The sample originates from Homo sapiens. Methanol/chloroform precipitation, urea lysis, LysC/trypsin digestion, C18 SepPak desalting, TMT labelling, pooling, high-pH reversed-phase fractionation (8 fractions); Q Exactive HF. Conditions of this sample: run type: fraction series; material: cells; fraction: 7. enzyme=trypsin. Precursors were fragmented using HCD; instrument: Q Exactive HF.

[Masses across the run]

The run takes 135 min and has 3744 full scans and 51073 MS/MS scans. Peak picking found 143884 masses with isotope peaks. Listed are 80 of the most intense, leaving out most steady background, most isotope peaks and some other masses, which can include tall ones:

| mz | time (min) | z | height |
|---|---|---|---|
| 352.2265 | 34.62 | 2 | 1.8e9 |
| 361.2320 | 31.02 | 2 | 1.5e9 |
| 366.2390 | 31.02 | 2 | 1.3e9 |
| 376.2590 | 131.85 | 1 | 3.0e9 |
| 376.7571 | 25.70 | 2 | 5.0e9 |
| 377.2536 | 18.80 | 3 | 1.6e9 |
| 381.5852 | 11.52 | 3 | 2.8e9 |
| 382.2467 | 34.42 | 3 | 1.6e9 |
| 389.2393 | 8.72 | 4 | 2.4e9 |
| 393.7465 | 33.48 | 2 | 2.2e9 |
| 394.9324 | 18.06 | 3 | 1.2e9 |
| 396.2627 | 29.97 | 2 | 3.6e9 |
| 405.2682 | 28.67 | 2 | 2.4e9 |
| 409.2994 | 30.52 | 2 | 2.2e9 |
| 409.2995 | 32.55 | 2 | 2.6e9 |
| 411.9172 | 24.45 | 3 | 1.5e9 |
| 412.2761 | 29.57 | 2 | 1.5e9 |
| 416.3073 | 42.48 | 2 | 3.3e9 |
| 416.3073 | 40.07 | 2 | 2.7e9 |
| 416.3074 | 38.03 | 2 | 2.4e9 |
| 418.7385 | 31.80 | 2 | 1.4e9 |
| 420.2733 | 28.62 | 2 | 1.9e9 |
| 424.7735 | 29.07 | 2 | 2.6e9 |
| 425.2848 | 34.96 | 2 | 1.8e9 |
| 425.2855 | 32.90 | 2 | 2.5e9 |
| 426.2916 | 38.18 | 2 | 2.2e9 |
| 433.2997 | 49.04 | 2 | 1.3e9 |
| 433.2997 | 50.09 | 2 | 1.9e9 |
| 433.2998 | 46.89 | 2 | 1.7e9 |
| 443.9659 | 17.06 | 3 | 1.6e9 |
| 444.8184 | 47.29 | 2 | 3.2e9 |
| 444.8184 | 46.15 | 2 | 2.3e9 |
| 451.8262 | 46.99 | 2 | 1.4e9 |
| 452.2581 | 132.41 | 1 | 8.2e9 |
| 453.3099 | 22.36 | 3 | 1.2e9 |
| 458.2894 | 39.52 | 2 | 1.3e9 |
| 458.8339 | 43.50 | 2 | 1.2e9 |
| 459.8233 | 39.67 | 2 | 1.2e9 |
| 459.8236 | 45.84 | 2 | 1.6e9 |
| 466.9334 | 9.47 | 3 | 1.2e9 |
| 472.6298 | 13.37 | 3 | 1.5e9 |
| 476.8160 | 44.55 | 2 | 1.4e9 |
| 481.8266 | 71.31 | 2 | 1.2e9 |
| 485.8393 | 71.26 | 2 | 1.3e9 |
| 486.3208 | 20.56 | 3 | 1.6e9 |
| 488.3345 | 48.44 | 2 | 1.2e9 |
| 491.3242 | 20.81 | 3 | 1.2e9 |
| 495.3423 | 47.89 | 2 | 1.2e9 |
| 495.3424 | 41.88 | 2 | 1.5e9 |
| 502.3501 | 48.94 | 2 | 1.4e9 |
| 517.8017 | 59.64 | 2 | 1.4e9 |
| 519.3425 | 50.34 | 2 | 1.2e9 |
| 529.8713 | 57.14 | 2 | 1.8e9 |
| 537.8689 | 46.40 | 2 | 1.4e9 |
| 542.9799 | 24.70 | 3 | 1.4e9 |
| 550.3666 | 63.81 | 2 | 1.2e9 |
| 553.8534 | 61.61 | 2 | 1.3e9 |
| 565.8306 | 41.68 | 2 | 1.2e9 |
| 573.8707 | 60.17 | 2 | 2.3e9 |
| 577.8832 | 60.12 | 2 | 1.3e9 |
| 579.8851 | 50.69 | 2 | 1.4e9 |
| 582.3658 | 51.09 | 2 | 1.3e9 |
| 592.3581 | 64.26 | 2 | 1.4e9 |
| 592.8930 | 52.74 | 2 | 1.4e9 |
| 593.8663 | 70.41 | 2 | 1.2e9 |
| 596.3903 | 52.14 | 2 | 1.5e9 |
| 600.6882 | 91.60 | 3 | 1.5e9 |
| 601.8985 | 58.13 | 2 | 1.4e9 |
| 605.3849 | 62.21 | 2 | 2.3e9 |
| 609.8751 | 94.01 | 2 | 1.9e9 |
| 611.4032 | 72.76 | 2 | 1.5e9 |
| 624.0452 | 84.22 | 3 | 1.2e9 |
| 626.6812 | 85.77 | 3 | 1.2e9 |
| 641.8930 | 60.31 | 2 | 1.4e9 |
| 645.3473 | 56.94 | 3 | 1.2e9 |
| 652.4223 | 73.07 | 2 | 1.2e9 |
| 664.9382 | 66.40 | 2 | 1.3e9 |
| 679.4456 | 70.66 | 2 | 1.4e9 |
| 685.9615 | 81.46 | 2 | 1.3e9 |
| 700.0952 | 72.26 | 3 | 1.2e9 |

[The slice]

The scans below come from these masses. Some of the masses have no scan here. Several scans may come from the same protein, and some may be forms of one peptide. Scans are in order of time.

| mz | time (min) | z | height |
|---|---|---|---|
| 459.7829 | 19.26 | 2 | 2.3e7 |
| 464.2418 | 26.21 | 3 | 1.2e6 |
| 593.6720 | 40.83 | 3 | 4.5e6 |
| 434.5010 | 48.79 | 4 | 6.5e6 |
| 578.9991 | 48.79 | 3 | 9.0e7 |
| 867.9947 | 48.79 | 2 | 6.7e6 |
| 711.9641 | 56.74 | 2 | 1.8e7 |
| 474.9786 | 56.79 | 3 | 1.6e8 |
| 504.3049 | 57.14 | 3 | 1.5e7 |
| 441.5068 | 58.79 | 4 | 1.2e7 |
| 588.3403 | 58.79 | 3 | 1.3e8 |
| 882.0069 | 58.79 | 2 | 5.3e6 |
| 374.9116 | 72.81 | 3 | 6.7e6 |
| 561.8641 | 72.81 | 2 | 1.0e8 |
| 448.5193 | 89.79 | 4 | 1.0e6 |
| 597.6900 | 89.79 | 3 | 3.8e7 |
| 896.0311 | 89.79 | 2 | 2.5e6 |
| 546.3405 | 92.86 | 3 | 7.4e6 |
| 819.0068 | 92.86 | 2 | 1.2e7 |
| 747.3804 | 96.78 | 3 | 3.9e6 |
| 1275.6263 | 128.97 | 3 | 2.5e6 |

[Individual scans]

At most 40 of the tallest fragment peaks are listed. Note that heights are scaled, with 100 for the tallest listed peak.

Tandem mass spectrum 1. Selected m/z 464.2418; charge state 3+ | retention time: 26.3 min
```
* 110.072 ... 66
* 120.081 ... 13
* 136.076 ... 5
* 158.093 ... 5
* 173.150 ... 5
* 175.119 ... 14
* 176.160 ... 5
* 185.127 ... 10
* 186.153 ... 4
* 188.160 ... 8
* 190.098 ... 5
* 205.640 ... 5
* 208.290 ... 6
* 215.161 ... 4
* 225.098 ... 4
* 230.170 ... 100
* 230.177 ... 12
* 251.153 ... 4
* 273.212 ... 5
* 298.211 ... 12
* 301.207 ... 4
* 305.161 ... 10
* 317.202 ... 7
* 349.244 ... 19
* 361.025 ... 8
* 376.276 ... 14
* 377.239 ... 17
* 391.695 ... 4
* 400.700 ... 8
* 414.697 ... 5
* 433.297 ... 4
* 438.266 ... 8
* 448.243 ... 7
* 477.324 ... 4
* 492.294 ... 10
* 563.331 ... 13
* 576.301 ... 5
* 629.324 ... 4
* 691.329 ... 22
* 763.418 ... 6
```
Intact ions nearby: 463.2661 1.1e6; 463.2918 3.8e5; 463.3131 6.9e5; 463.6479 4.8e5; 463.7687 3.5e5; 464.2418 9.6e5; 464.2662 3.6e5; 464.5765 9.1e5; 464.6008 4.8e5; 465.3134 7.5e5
ID: (+229.16)-SMQN(+0.98)HAAVFR [very strong, 98%]
Fragment assignments: y1 (175.12); y4 (492.29); y5 (563.33); b1 (317.20); b2 (448.24); b3 (576.30); b4 (691.33); b5++ (414.70); y1-NH3 (158.09); y2-NH3 (305.16); imm(H) (110.07); imm(F) (120.08); intact tag (230.17)

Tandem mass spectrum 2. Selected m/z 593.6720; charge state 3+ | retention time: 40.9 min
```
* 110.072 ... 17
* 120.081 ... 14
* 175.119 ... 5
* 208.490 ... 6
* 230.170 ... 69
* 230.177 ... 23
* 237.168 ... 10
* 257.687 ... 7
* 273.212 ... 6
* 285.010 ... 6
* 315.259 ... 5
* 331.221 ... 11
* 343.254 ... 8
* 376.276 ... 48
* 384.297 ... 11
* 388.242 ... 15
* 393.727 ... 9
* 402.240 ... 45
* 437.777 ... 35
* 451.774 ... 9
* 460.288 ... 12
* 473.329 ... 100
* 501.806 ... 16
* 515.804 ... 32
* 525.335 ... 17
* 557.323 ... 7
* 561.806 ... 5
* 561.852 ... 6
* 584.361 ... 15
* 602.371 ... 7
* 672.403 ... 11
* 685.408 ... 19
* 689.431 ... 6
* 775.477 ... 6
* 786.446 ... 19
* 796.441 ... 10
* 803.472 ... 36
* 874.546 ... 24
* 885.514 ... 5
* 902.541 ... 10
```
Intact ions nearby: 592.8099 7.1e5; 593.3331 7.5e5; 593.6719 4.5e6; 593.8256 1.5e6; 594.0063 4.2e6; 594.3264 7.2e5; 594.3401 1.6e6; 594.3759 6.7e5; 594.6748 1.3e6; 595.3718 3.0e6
ID: (+229.16)-RGVFNVQM(+15.99)EPK(+229.16) [very strong, 99%]
Fragment assignments: y1 (376.28); y2 (473.33); y2++ (237.17); y3 (602.37); b4 (689.43); b5 (803.47); b5++ (402.24); b6 (902.54); b6++ (451.77); b7++ (515.80); y3-H2O (584.36); y4-CH4SO (685.41); b3-NH3 (525.34); b4-NH3 (672.40); b5-NH3 (786.45); b5-NH3++ (393.73); b6-NH3 (885.51); a5 (775.48); a6 (874.55); imm(F) (120.08); intact tag (230.17)

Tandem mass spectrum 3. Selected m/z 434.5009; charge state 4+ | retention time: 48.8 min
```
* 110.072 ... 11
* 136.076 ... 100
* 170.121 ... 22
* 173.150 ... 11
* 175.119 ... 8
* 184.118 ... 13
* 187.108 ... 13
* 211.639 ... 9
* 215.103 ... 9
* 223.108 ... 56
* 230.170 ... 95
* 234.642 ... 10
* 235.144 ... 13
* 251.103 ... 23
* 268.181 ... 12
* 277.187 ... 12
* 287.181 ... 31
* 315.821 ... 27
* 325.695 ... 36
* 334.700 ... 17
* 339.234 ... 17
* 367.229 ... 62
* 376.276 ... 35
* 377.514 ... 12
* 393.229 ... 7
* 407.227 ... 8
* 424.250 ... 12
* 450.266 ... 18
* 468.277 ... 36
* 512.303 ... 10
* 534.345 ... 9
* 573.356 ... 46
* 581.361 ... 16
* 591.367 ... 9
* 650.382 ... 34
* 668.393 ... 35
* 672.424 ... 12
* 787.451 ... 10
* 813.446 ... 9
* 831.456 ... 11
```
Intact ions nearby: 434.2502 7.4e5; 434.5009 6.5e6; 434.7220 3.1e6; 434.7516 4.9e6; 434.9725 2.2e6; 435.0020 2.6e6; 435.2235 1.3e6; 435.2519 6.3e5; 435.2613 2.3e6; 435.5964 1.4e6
ID: (+229.16)-HTLSYVDVGTGK(+229.16) [very strong, 99%]
Fragment assignments: y1 (376.28); y3 (534.35); y4 (591.37); b1 (367.23); b1++ (184.12); b2 (468.28); b2++ (234.64); b3 (581.36); b4 (668.39); b4++ (334.70); b5 (831.46); y4-H2O (573.36); y4-H2O++ (287.18); y5-H2O (672.42); y6-H2O (787.45); b2-H2O (450.27); b4-H2O (650.38); b4-H2O++ (325.70); b5-H2O (813.45); b5-H2O++ (407.23); a1 (339.23); internal VD-CO (187.11); internal VD (215.10); internal SY-CO (223.11); internal SY (251.10); imm(H) (110.07); imm(Y) (136.08); intact tag (230.17)

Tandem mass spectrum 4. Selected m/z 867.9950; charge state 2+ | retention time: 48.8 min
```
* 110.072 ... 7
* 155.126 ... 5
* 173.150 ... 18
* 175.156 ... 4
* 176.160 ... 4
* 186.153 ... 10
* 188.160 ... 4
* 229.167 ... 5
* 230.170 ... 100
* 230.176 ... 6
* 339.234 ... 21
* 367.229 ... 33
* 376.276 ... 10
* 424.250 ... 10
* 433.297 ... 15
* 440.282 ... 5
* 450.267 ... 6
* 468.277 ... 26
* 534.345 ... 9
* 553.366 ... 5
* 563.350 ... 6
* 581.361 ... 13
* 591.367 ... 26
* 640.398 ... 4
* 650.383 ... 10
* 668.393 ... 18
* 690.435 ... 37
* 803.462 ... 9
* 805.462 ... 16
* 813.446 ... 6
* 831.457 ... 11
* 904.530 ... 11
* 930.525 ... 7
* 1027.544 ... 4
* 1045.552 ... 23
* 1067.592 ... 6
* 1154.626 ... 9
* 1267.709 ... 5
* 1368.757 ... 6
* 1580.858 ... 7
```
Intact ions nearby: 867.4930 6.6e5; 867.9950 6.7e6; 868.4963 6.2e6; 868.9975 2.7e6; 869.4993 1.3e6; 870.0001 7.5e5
Same neutral mass as scan 3, in a different charge state and at about the same time. Recurring here: scan 3's b1, b2, b3, b4, b5, y1, y3 and y4.
ID: (+229.16)-HTLSYVDVGTGK(+229.16) [very strong, 99%]
Fragment assignments: y1 (376.28); y2 (433.30); y3 (534.35); y4 (591.37); y5 (690.44); y6 (805.46); y7 (904.53); y8 (1067.59); y9 (1154.63); y10 (1267.71); y11 (1368.76); b1 (367.23); b2 (468.28); b3 (581.36); b4 (668.39); b5 (831.46); b6 (930.53); b7 (1045.55); b2-H2O (450.27); b3-H2O (563.35); b4-H2O (650.38); b5-H2O (813.45); b7-H2O (1027.54); a1 (339.23); a2 (440.28); a3 (553.37); a4 (640.40); a5 (803.46); imm(H) (110.07); intact tag (230.17)

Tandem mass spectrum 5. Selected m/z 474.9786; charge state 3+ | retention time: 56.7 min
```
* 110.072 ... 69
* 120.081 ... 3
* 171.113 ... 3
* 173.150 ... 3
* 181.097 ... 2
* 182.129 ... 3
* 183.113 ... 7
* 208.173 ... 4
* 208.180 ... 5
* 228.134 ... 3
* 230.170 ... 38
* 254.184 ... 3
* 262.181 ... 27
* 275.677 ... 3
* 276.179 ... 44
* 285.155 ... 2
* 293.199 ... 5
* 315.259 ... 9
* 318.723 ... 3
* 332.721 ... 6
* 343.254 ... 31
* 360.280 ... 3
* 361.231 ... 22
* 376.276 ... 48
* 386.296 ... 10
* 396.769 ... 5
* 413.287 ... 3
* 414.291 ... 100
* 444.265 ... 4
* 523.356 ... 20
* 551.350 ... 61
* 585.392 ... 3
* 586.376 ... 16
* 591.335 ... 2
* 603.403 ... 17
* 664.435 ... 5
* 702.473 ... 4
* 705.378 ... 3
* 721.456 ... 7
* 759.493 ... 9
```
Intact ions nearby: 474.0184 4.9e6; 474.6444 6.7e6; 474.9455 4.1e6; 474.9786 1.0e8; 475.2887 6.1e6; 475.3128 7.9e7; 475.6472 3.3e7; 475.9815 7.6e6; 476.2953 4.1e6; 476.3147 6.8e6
ID: (+229.16)-LAHLGVQVK(+229.16) [very strong, 99%]
Fragment assignments: y1 (376.28); y3 (603.40); y4 (702.47); y5 (759.49); b1 (343.25); b2 (414.29); b3 (551.35); b3++ (276.18); b4 (664.44); b4++ (332.72); b5 (721.46); b5++ (361.23); y3-H2O (585.39); y3-NH3 (586.38); a1 (315.26); a2 (386.30); a3 (523.36); internal LG (171.11); internal VQ (228.13); internal GVQ (285.16); imm(H) (110.07); intact tag (230.17)

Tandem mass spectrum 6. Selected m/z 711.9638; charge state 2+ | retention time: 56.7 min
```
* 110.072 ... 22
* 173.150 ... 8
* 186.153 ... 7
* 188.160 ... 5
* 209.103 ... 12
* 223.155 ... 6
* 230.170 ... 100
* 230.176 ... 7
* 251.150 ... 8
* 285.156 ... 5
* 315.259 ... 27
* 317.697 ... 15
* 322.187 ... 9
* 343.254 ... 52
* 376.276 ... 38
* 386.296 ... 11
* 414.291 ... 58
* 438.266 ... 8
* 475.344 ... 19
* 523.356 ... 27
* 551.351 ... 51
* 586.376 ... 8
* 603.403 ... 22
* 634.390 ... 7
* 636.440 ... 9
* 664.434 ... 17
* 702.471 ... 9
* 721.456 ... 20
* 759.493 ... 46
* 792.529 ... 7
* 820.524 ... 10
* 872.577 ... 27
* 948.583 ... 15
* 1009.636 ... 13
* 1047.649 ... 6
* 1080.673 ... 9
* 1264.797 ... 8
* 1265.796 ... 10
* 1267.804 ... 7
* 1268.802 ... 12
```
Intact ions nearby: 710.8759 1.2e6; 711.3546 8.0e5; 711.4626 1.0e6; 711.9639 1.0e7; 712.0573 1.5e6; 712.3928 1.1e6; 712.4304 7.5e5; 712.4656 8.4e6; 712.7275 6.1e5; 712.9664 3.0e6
Same neutral mass as scan 5, in a different charge state and at about the same time. Recurring here: scan 5's b2, b3, b4, b5, y1, y3, y4 and y5.
ID: (+229.16)-LAHLGVQVK(+229.16) [very strong, 99%]
Fragment assignments: y1 (376.28); y2 (475.34); y3 (603.40); y4 (702.47); y5 (759.49); y6 (872.58); y7 (1009.64); y8 (1080.67); b1 (343.25); b2 (414.29); b3 (551.35); b4 (664.43); b5 (721.46); b6 (820.52); b7 (948.58); b8 (1047.65); y3-NH3 (586.38); a1 (315.26); a2 (386.30); a3 (523.36); a4 (636.44); a6 (792.53); internal AH (209.10); internal HL-CO (223.16); internal HL (251.15); internal GVQ (285.16); internal AHL (322.19); imm(H) (110.07); intact tag (230.17)

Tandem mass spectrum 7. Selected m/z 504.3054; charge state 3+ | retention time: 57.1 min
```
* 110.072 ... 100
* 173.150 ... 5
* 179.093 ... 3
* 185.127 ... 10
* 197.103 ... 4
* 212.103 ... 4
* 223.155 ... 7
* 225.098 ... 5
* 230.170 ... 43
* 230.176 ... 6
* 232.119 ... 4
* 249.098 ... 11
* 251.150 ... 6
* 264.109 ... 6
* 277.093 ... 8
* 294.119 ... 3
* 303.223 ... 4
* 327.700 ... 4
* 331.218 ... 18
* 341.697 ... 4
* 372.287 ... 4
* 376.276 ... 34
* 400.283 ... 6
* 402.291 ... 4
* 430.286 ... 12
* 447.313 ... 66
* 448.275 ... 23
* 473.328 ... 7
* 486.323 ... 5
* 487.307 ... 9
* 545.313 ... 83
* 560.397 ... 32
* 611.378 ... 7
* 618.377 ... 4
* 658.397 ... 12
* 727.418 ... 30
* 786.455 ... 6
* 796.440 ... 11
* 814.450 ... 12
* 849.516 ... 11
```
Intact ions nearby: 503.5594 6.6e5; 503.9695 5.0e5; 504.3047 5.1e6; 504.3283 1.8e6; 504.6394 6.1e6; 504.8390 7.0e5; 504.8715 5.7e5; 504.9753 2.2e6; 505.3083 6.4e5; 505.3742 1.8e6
ID: (+229.16)-TVDLS(-18.01)SHLAK(+229.16) [moderate, 65%]; else (+229.16)-TVDLSS(-18.01)HLAK(+229.16) [very weak, 25%]
The fragments leave the site open.
Fragment assignments under the best match: y1 (376.28); y2 (447.31); y3 (560.40); b1 (331.22); b2 (430.29); b3 (545.31); b4 (658.40); b5 (727.42); b6 (814.45); b6-H2O (796.44); a1 (303.22); a2 (402.29); a6 (786.46); internal LA (185.13); internal SH-CO (197.10); internal HL-CO (223.16); internal SH (225.10); internal HL (251.15); internal S(-18.01)SH (294.12); imm(H) (110.07); intact tag (230.17)

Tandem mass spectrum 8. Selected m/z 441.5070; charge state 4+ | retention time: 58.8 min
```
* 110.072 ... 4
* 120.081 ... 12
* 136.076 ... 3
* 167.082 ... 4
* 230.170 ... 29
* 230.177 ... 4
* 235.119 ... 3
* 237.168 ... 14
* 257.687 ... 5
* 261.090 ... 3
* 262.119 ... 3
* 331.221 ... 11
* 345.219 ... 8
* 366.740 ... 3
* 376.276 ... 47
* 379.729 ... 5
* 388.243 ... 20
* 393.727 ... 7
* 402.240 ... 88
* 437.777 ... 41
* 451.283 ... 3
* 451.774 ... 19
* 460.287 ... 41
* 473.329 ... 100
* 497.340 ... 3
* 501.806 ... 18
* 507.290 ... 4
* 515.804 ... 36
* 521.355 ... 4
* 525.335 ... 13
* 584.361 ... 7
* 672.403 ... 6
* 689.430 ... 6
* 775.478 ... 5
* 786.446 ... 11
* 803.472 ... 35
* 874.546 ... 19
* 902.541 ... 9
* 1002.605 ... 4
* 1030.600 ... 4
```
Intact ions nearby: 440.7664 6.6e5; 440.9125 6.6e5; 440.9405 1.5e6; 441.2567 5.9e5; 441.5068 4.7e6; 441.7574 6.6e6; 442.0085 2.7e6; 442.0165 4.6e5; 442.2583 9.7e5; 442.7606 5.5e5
Relative to scan 2, this peptide measures about 16.00 Da lighter. Shared peaks include that scan's b5, b5++, b6, b6++, b7++, y1, y2 and y2++.
ID: (+229.16)-RGVFNVQMEPK(+229.16) [very strong, 99%]
Fragment assignments: y1 (376.28); y2 (473.33); y2++ (237.17); b4 (689.43); b4++ (345.22); b5 (803.47); b5++ (402.24); b6 (902.54); b6++ (451.77); b7 (1030.60); b7++ (515.80); y3-H2O (584.36); b3-NH3 (525.34); b4-NH3 (672.40); b5-NH3 (786.45); b5-NH3++ (393.73); b7-NH3++ (507.29); a5 (775.48); a6 (874.55); a7 (1002.61); internal ME (261.09); internal FN (262.12); imm(F) (120.08); intact tag (230.17)

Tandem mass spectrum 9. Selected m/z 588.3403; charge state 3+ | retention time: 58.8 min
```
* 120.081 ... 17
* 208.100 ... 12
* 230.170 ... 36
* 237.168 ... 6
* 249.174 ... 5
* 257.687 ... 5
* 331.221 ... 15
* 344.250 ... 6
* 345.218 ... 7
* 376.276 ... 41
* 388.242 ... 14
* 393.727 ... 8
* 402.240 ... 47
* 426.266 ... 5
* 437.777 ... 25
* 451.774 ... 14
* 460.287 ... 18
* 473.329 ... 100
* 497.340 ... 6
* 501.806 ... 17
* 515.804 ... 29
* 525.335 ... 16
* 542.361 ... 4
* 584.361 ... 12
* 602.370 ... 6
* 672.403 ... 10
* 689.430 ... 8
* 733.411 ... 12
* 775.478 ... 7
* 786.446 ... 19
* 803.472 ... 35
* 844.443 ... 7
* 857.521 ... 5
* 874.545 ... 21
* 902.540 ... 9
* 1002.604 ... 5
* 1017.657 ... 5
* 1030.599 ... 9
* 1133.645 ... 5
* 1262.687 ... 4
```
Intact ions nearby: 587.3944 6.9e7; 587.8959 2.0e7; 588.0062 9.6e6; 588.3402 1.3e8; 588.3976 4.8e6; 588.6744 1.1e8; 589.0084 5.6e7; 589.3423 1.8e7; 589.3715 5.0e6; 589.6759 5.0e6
Same neutral mass as scan 8, at another charge and at about the same time. Shared peaks include scan 8's b5++, b6, b6++, b7, b7++, y1, y2 and y2++.
ID: (+229.16)-RGVFNVQMEPK(+229.16) [very strong, 99%]
Fragment assignments: y1 (376.28); y2 (473.33); y2++ (237.17); y3 (602.37); y4 (733.41); b3 (542.36); b4 (689.43); b4++ (345.22); b5 (803.47); b5++ (402.24); b6 (902.54); b6++ (451.77); b7 (1030.60); b7++ (515.80); y3-H2O (584.36); y5-NH3 (844.44); b2-NH3 (426.27); b3-NH3 (525.34); b4-NH3 (672.40); b5-NH3 (786.45); b5-NH3++ (393.73); a5 (775.48); a6 (874.55); a7 (1002.60); imm(F) (120.08); intact tag (230.17)

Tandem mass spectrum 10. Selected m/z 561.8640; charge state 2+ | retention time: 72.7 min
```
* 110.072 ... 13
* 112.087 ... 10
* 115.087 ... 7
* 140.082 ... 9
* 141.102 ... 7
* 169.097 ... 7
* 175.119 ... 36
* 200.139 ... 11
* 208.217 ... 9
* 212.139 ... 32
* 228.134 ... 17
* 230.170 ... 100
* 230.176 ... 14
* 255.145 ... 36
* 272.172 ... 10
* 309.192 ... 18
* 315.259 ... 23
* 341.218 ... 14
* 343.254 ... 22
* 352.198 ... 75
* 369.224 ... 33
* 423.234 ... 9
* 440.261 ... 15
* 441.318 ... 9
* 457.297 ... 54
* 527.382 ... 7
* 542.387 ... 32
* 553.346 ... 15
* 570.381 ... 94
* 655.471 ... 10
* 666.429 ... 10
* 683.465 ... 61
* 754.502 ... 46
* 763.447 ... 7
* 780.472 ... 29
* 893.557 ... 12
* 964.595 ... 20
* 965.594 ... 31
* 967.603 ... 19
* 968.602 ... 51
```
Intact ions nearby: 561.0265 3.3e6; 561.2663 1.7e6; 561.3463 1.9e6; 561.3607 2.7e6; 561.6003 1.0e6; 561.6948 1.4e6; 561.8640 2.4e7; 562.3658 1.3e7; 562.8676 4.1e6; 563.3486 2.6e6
ID: (+229.16)-INLIAPPR [very strong, 99%]
Fragment assignments: y1 (175.12); y2 (272.17); y3 (369.22); y4 (440.26); y5 (553.35); y6 (666.43); y7 (780.47); b1 (343.25); b2 (457.30); b3 (570.38); b4 (683.47); b5 (754.50); y2-NH3 (255.15); y3-NH3 (352.20); y4-NH3 (423.23); y7-NH3 (763.45); a1 (315.26); a3 (542.39); a4 (655.47); internal AP-CO (141.10); internal AP (169.10); internal NL-CO (200.14); internal NL (228.13); internal NLI (341.22); imm(R-NH3) (112.09); intact tag (230.17)

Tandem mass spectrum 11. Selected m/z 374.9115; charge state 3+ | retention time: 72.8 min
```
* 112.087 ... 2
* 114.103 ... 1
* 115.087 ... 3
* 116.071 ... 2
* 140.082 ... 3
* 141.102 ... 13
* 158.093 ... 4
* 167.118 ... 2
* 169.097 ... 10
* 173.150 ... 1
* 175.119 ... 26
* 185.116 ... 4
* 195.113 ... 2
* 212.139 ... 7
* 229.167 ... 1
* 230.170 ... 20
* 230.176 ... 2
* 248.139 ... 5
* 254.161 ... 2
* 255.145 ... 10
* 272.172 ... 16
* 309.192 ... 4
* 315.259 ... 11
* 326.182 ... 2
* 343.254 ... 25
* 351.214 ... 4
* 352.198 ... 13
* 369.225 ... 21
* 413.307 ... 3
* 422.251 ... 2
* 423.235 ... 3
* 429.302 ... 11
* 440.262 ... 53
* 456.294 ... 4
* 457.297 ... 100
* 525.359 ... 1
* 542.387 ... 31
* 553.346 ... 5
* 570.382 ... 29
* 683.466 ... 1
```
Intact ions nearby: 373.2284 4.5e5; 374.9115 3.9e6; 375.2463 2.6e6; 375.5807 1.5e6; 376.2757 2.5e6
The same neutral mass as scan 10, in a different charge state and at about the same time. Shared peaks include that scan's b2, b3, b4, y1, y2, y3, y4 and y5.
ID: (+229.16)-INLIAPPR [very strong, 99%]
Fragment assignments: y1 (175.12); y2 (272.17); y3 (369.23); y3++ (185.12); y4 (440.26); y5 (553.35); b1 (343.25); b2 (457.30); b3 (570.38); b4 (683.47); y1-NH3 (158.09); y2-H2O (254.16); y2-NH3 (255.15); y3-H2O (351.21); y3-NH3 (352.20); y4-H2O (422.25); y4-NH3 (423.24); a1 (315.26); a2 (429.30); a3 (542.39); internal AP-CO (141.10); internal PP-CO (167.12); internal AP (169.10); internal PP (195.11); imm(R-NH3) (112.09); intact tag (230.17)

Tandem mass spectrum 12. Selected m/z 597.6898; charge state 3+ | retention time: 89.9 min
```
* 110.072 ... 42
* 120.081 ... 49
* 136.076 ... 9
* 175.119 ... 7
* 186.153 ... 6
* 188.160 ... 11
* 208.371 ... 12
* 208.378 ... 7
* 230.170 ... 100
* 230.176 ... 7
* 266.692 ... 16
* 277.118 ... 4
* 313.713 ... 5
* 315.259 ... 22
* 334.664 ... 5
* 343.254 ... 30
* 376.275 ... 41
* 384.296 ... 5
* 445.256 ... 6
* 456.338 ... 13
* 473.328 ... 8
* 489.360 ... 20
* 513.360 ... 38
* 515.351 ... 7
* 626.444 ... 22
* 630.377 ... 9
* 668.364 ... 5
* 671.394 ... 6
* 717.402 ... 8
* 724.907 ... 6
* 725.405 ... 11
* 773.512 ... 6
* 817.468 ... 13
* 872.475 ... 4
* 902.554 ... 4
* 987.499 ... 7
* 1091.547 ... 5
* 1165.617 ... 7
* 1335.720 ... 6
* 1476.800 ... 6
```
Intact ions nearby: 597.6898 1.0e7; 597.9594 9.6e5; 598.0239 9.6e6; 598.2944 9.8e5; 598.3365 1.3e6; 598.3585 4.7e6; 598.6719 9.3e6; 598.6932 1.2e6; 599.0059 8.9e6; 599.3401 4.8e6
ID: (+229.16)-LLGIFENQDRK(+229.16) [very strong, 99%]
Fragment assignments: y1 (376.28); y2++ (266.69); y5++ (445.26); y7 (1165.62); y9 (1335.72); y9++ (668.36); y10++ (724.91); b1 (343.25); b2 (456.34); b3 (513.36); b4 (626.44); b5 (773.51); b6 (902.55); y2-NH3 (515.35); y3-NH3 (630.38); y5-NH3 (872.48); a1 (315.26); internal FE (277.12); imm(F) (120.08); intact tag (230.17)

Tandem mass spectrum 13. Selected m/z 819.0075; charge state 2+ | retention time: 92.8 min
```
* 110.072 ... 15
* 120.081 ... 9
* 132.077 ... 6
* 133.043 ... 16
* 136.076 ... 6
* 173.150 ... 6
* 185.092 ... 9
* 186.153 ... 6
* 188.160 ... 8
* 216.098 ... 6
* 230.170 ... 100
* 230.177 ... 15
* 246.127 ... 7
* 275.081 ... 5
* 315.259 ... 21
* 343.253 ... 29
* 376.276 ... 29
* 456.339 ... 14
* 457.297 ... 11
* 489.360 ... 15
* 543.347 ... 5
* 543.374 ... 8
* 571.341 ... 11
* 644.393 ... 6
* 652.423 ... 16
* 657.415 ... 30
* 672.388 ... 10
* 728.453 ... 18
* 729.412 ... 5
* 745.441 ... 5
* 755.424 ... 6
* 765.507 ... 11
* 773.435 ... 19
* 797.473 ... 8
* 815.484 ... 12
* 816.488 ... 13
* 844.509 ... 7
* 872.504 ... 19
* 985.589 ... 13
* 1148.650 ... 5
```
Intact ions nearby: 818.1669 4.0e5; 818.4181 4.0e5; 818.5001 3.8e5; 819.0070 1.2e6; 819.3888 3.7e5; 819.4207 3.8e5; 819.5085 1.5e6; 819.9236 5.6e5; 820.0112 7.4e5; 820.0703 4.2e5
ID: (+229.16)-LNNTTVLYLK(+229.16) [very strong, 99%]
Fragment assignments: y1 (376.28); y2 (489.36); y3 (652.42); y4 (765.51); b1 (343.25); b2 (457.30); b3 (571.34); b4 (672.39); b5 (773.44); b6 (872.50); b7 (985.59); b8 (1148.65); b5-H2O (755.42); a1 (315.26); a3 (543.35); a4 (644.39); a5 (745.44); a6 (844.51); internal NT (216.10); imm(Y) (136.08); intact tag (230.17)

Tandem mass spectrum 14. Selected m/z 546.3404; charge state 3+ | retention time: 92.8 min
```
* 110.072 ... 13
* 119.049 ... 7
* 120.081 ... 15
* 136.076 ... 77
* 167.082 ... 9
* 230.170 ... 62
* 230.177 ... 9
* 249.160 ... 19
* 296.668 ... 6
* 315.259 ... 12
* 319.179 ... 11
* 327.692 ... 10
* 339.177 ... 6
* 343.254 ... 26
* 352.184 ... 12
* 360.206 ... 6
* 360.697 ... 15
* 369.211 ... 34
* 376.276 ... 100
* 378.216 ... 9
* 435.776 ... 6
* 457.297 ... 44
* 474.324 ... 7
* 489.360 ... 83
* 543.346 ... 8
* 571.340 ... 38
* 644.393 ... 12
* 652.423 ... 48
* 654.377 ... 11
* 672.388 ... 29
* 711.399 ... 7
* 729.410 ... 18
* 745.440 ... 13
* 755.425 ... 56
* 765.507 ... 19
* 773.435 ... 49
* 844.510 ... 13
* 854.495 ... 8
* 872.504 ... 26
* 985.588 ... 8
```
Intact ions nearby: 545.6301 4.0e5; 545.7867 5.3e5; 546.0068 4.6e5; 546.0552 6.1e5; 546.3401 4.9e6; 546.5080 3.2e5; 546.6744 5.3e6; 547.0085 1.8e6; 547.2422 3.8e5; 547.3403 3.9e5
The same neutral mass as scan 13, at another charge and at about the same time. Shared peaks include that scan's b4, b5, b6, b7, y1, y2, y3 and y4.
ID: (+229.16)-LNNTTVLYLK(+229.16) [very strong, 99%]
Fragment assignments: y1 (376.28); y2 (489.36); y3 (652.42); y4 (765.51); b1 (343.25); b2 (457.30); b3 (571.34); b4 (672.39); b5 (773.44); b6 (872.50); b7 (985.59); b4-H2O (654.38); b5-H2O (755.43); b6-H2O (854.50); a1 (315.26); a3 (543.35); a4 (644.39); a5 (745.44); a6 (844.51); imm(Y) (136.08); intact tag (230.17)

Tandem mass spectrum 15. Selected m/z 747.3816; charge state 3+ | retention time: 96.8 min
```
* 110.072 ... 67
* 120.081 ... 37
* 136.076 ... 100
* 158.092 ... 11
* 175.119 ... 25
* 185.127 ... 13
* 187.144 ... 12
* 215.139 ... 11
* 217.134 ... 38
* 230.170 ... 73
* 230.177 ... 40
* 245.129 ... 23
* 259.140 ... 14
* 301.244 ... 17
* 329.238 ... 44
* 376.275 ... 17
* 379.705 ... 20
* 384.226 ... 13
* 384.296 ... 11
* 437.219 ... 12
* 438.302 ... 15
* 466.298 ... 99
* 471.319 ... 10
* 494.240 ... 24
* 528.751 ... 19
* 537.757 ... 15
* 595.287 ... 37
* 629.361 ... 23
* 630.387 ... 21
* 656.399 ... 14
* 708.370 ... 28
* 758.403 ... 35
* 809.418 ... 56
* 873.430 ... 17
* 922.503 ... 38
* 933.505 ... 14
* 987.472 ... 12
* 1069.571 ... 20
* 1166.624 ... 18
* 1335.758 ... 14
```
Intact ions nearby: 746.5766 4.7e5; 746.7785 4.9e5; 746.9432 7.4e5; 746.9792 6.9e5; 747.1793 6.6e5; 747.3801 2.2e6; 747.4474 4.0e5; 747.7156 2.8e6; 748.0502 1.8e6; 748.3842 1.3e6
ID: (+229.16)-VHYEN(+0.98)NSPFLTITSMTR [very strong, 99%]
Fragment assignments: y1 (175.12); y4 (494.24); y5 (595.29); y6 (708.37); y7 (809.42); y8 (922.50); y9 (1069.57); y10 (1166.62); b1 (329.24); b2 (466.30); b3 (629.36); b4 (758.40); b4++ (379.71); b5 (873.43); b5++ (437.22); b6 (987.47); b7++ (537.76); y1-NH3 (158.09); y2-NH3 (259.14); b7-H2O++ (528.75); a1 (301.24); a2 (438.30); internal LT-CO (187.14); internal LT (215.14); internal PF-CO (217.13); internal PF (245.13); imm(H) (110.07); imm(F) (120.08); imm(Y) (136.08); intact tag (230.17)

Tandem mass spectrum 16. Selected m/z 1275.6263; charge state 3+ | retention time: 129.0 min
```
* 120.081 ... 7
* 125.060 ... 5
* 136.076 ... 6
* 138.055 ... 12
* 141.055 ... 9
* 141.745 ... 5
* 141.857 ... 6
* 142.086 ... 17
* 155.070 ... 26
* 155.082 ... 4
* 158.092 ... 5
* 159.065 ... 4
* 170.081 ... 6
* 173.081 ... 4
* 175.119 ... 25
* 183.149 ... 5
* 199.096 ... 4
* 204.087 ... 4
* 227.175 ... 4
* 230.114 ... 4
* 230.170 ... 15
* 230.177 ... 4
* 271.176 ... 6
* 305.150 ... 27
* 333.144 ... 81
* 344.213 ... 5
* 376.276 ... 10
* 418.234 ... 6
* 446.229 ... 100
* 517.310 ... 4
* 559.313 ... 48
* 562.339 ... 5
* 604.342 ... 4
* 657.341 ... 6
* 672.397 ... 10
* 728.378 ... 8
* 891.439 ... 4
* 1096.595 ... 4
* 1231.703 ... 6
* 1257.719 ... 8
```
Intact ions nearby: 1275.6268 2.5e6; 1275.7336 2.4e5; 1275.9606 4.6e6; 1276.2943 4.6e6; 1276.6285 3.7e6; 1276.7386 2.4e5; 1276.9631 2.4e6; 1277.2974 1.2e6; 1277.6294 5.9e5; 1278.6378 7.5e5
ID: (+229.16)-NPTDAYLDAMMNEAPGPINFTMFLTMFGEK(+229.16) [weak, 60%]; else something else [weak, 40%]
Fragment assignments: y1 (376.28); y3 (562.34); b1 (344.21); b4 (657.34); b5 (728.38); b6 (891.44); imm(F) (120.08); imm(Y) (136.08); intact tag (230.17)

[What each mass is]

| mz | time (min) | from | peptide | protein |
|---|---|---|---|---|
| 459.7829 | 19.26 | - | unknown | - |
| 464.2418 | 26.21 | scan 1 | (+229.16)-SMQN(+0.98)HAAVFR | SDHA |
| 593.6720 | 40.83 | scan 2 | (+229.16)-RGVFNVQM(+15.99)EPK(+229.16) | EIF2S1 |
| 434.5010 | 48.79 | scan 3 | (+229.16)-HTLSYVDVGTGK(+229.16) | SDHA |
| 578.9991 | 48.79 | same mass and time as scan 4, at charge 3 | (+229.16)-HTLSYVDVGTGK(+229.16) | SDHA |
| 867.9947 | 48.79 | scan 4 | (+229.16)-HTLSYVDVGTGK(+229.16) | SDHA |
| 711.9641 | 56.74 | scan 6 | (+229.16)-LAHLGVQVK(+229.16) | RPN1 |
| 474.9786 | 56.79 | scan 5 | (+229.16)-LAHLGVQVK(+229.16) | RPN1 |
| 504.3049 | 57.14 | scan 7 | (+229.16)-TVDLS(-18.01)SHLAK(+229.16) (site uncertain) | RPN1 |
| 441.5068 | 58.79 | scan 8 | (+229.16)-RGVFNVQMEPK(+229.16) | EIF2S1 |
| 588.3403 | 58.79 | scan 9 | (+229.16)-RGVFNVQMEPK(+229.16) | EIF2S1 |
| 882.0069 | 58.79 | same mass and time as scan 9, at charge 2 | (+229.16)-RGVFNVQMEPK(+229.16) | EIF2S1 |
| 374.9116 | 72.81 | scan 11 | (+229.16)-INLIAPPR | EIF2S1 |
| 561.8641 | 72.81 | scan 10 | (+229.16)-INLIAPPR | EIF2S1 |
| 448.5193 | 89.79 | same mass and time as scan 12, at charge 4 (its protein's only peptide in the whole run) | (+229.16)-LLGIFENQDRK(+229.16) | NUDT4 (rests on one peptide) |
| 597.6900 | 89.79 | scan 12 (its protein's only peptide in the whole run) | (+229.16)-LLGIFENQDRK(+229.16) | NUDT4 (rests on one peptide) |
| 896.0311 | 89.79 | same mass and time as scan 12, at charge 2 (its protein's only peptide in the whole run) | (+229.16)-LLGIFENQDRK(+229.16) | NUDT4 (rests on one peptide) |
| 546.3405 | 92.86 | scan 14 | (+229.16)-LNNTTVLYLK(+229.16) | RRAGC (or a close relative) |
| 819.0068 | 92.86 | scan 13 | (+229.16)-LNNTTVLYLK(+229.16) | RRAGC (or a close relative) |
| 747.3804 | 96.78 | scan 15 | (+229.16)-VHYEN(+0.98)NSPFLTITSMTR | RPN1 |
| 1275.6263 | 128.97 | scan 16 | (+229.16)-NPTDAYLDAMMNEAPGPINFTMFLTMFGEK(+229.16) (uncertain) | MYL12B, if the peptide is right |

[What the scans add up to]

- Scans 1, 3 and 4: 2 peptides of Succinate dehydrogenase [ubiquinone] flavoprotein subunit, mitochondrial (SDHA, P31040). These scans cover residues 518-527 and 625-636 of its 664 residues.
- Scans 2, 8, 9, 10 and 11: 2 peptides of Eukaryotic translation initiation factor 2 subunit 1 (EIF2S1, P05198). These scans cover residues 227-234 and 266-276 of its 315 residues.
- Scans 5, 6, 7 and 15: 3 peptides of Dolichyl-diphosphooligosaccharide--protein glycosyltransferase subunit 1 (RPN1, P04843). These scans cover residues 39-48, 81-89 and 216-232 of its 607 residues.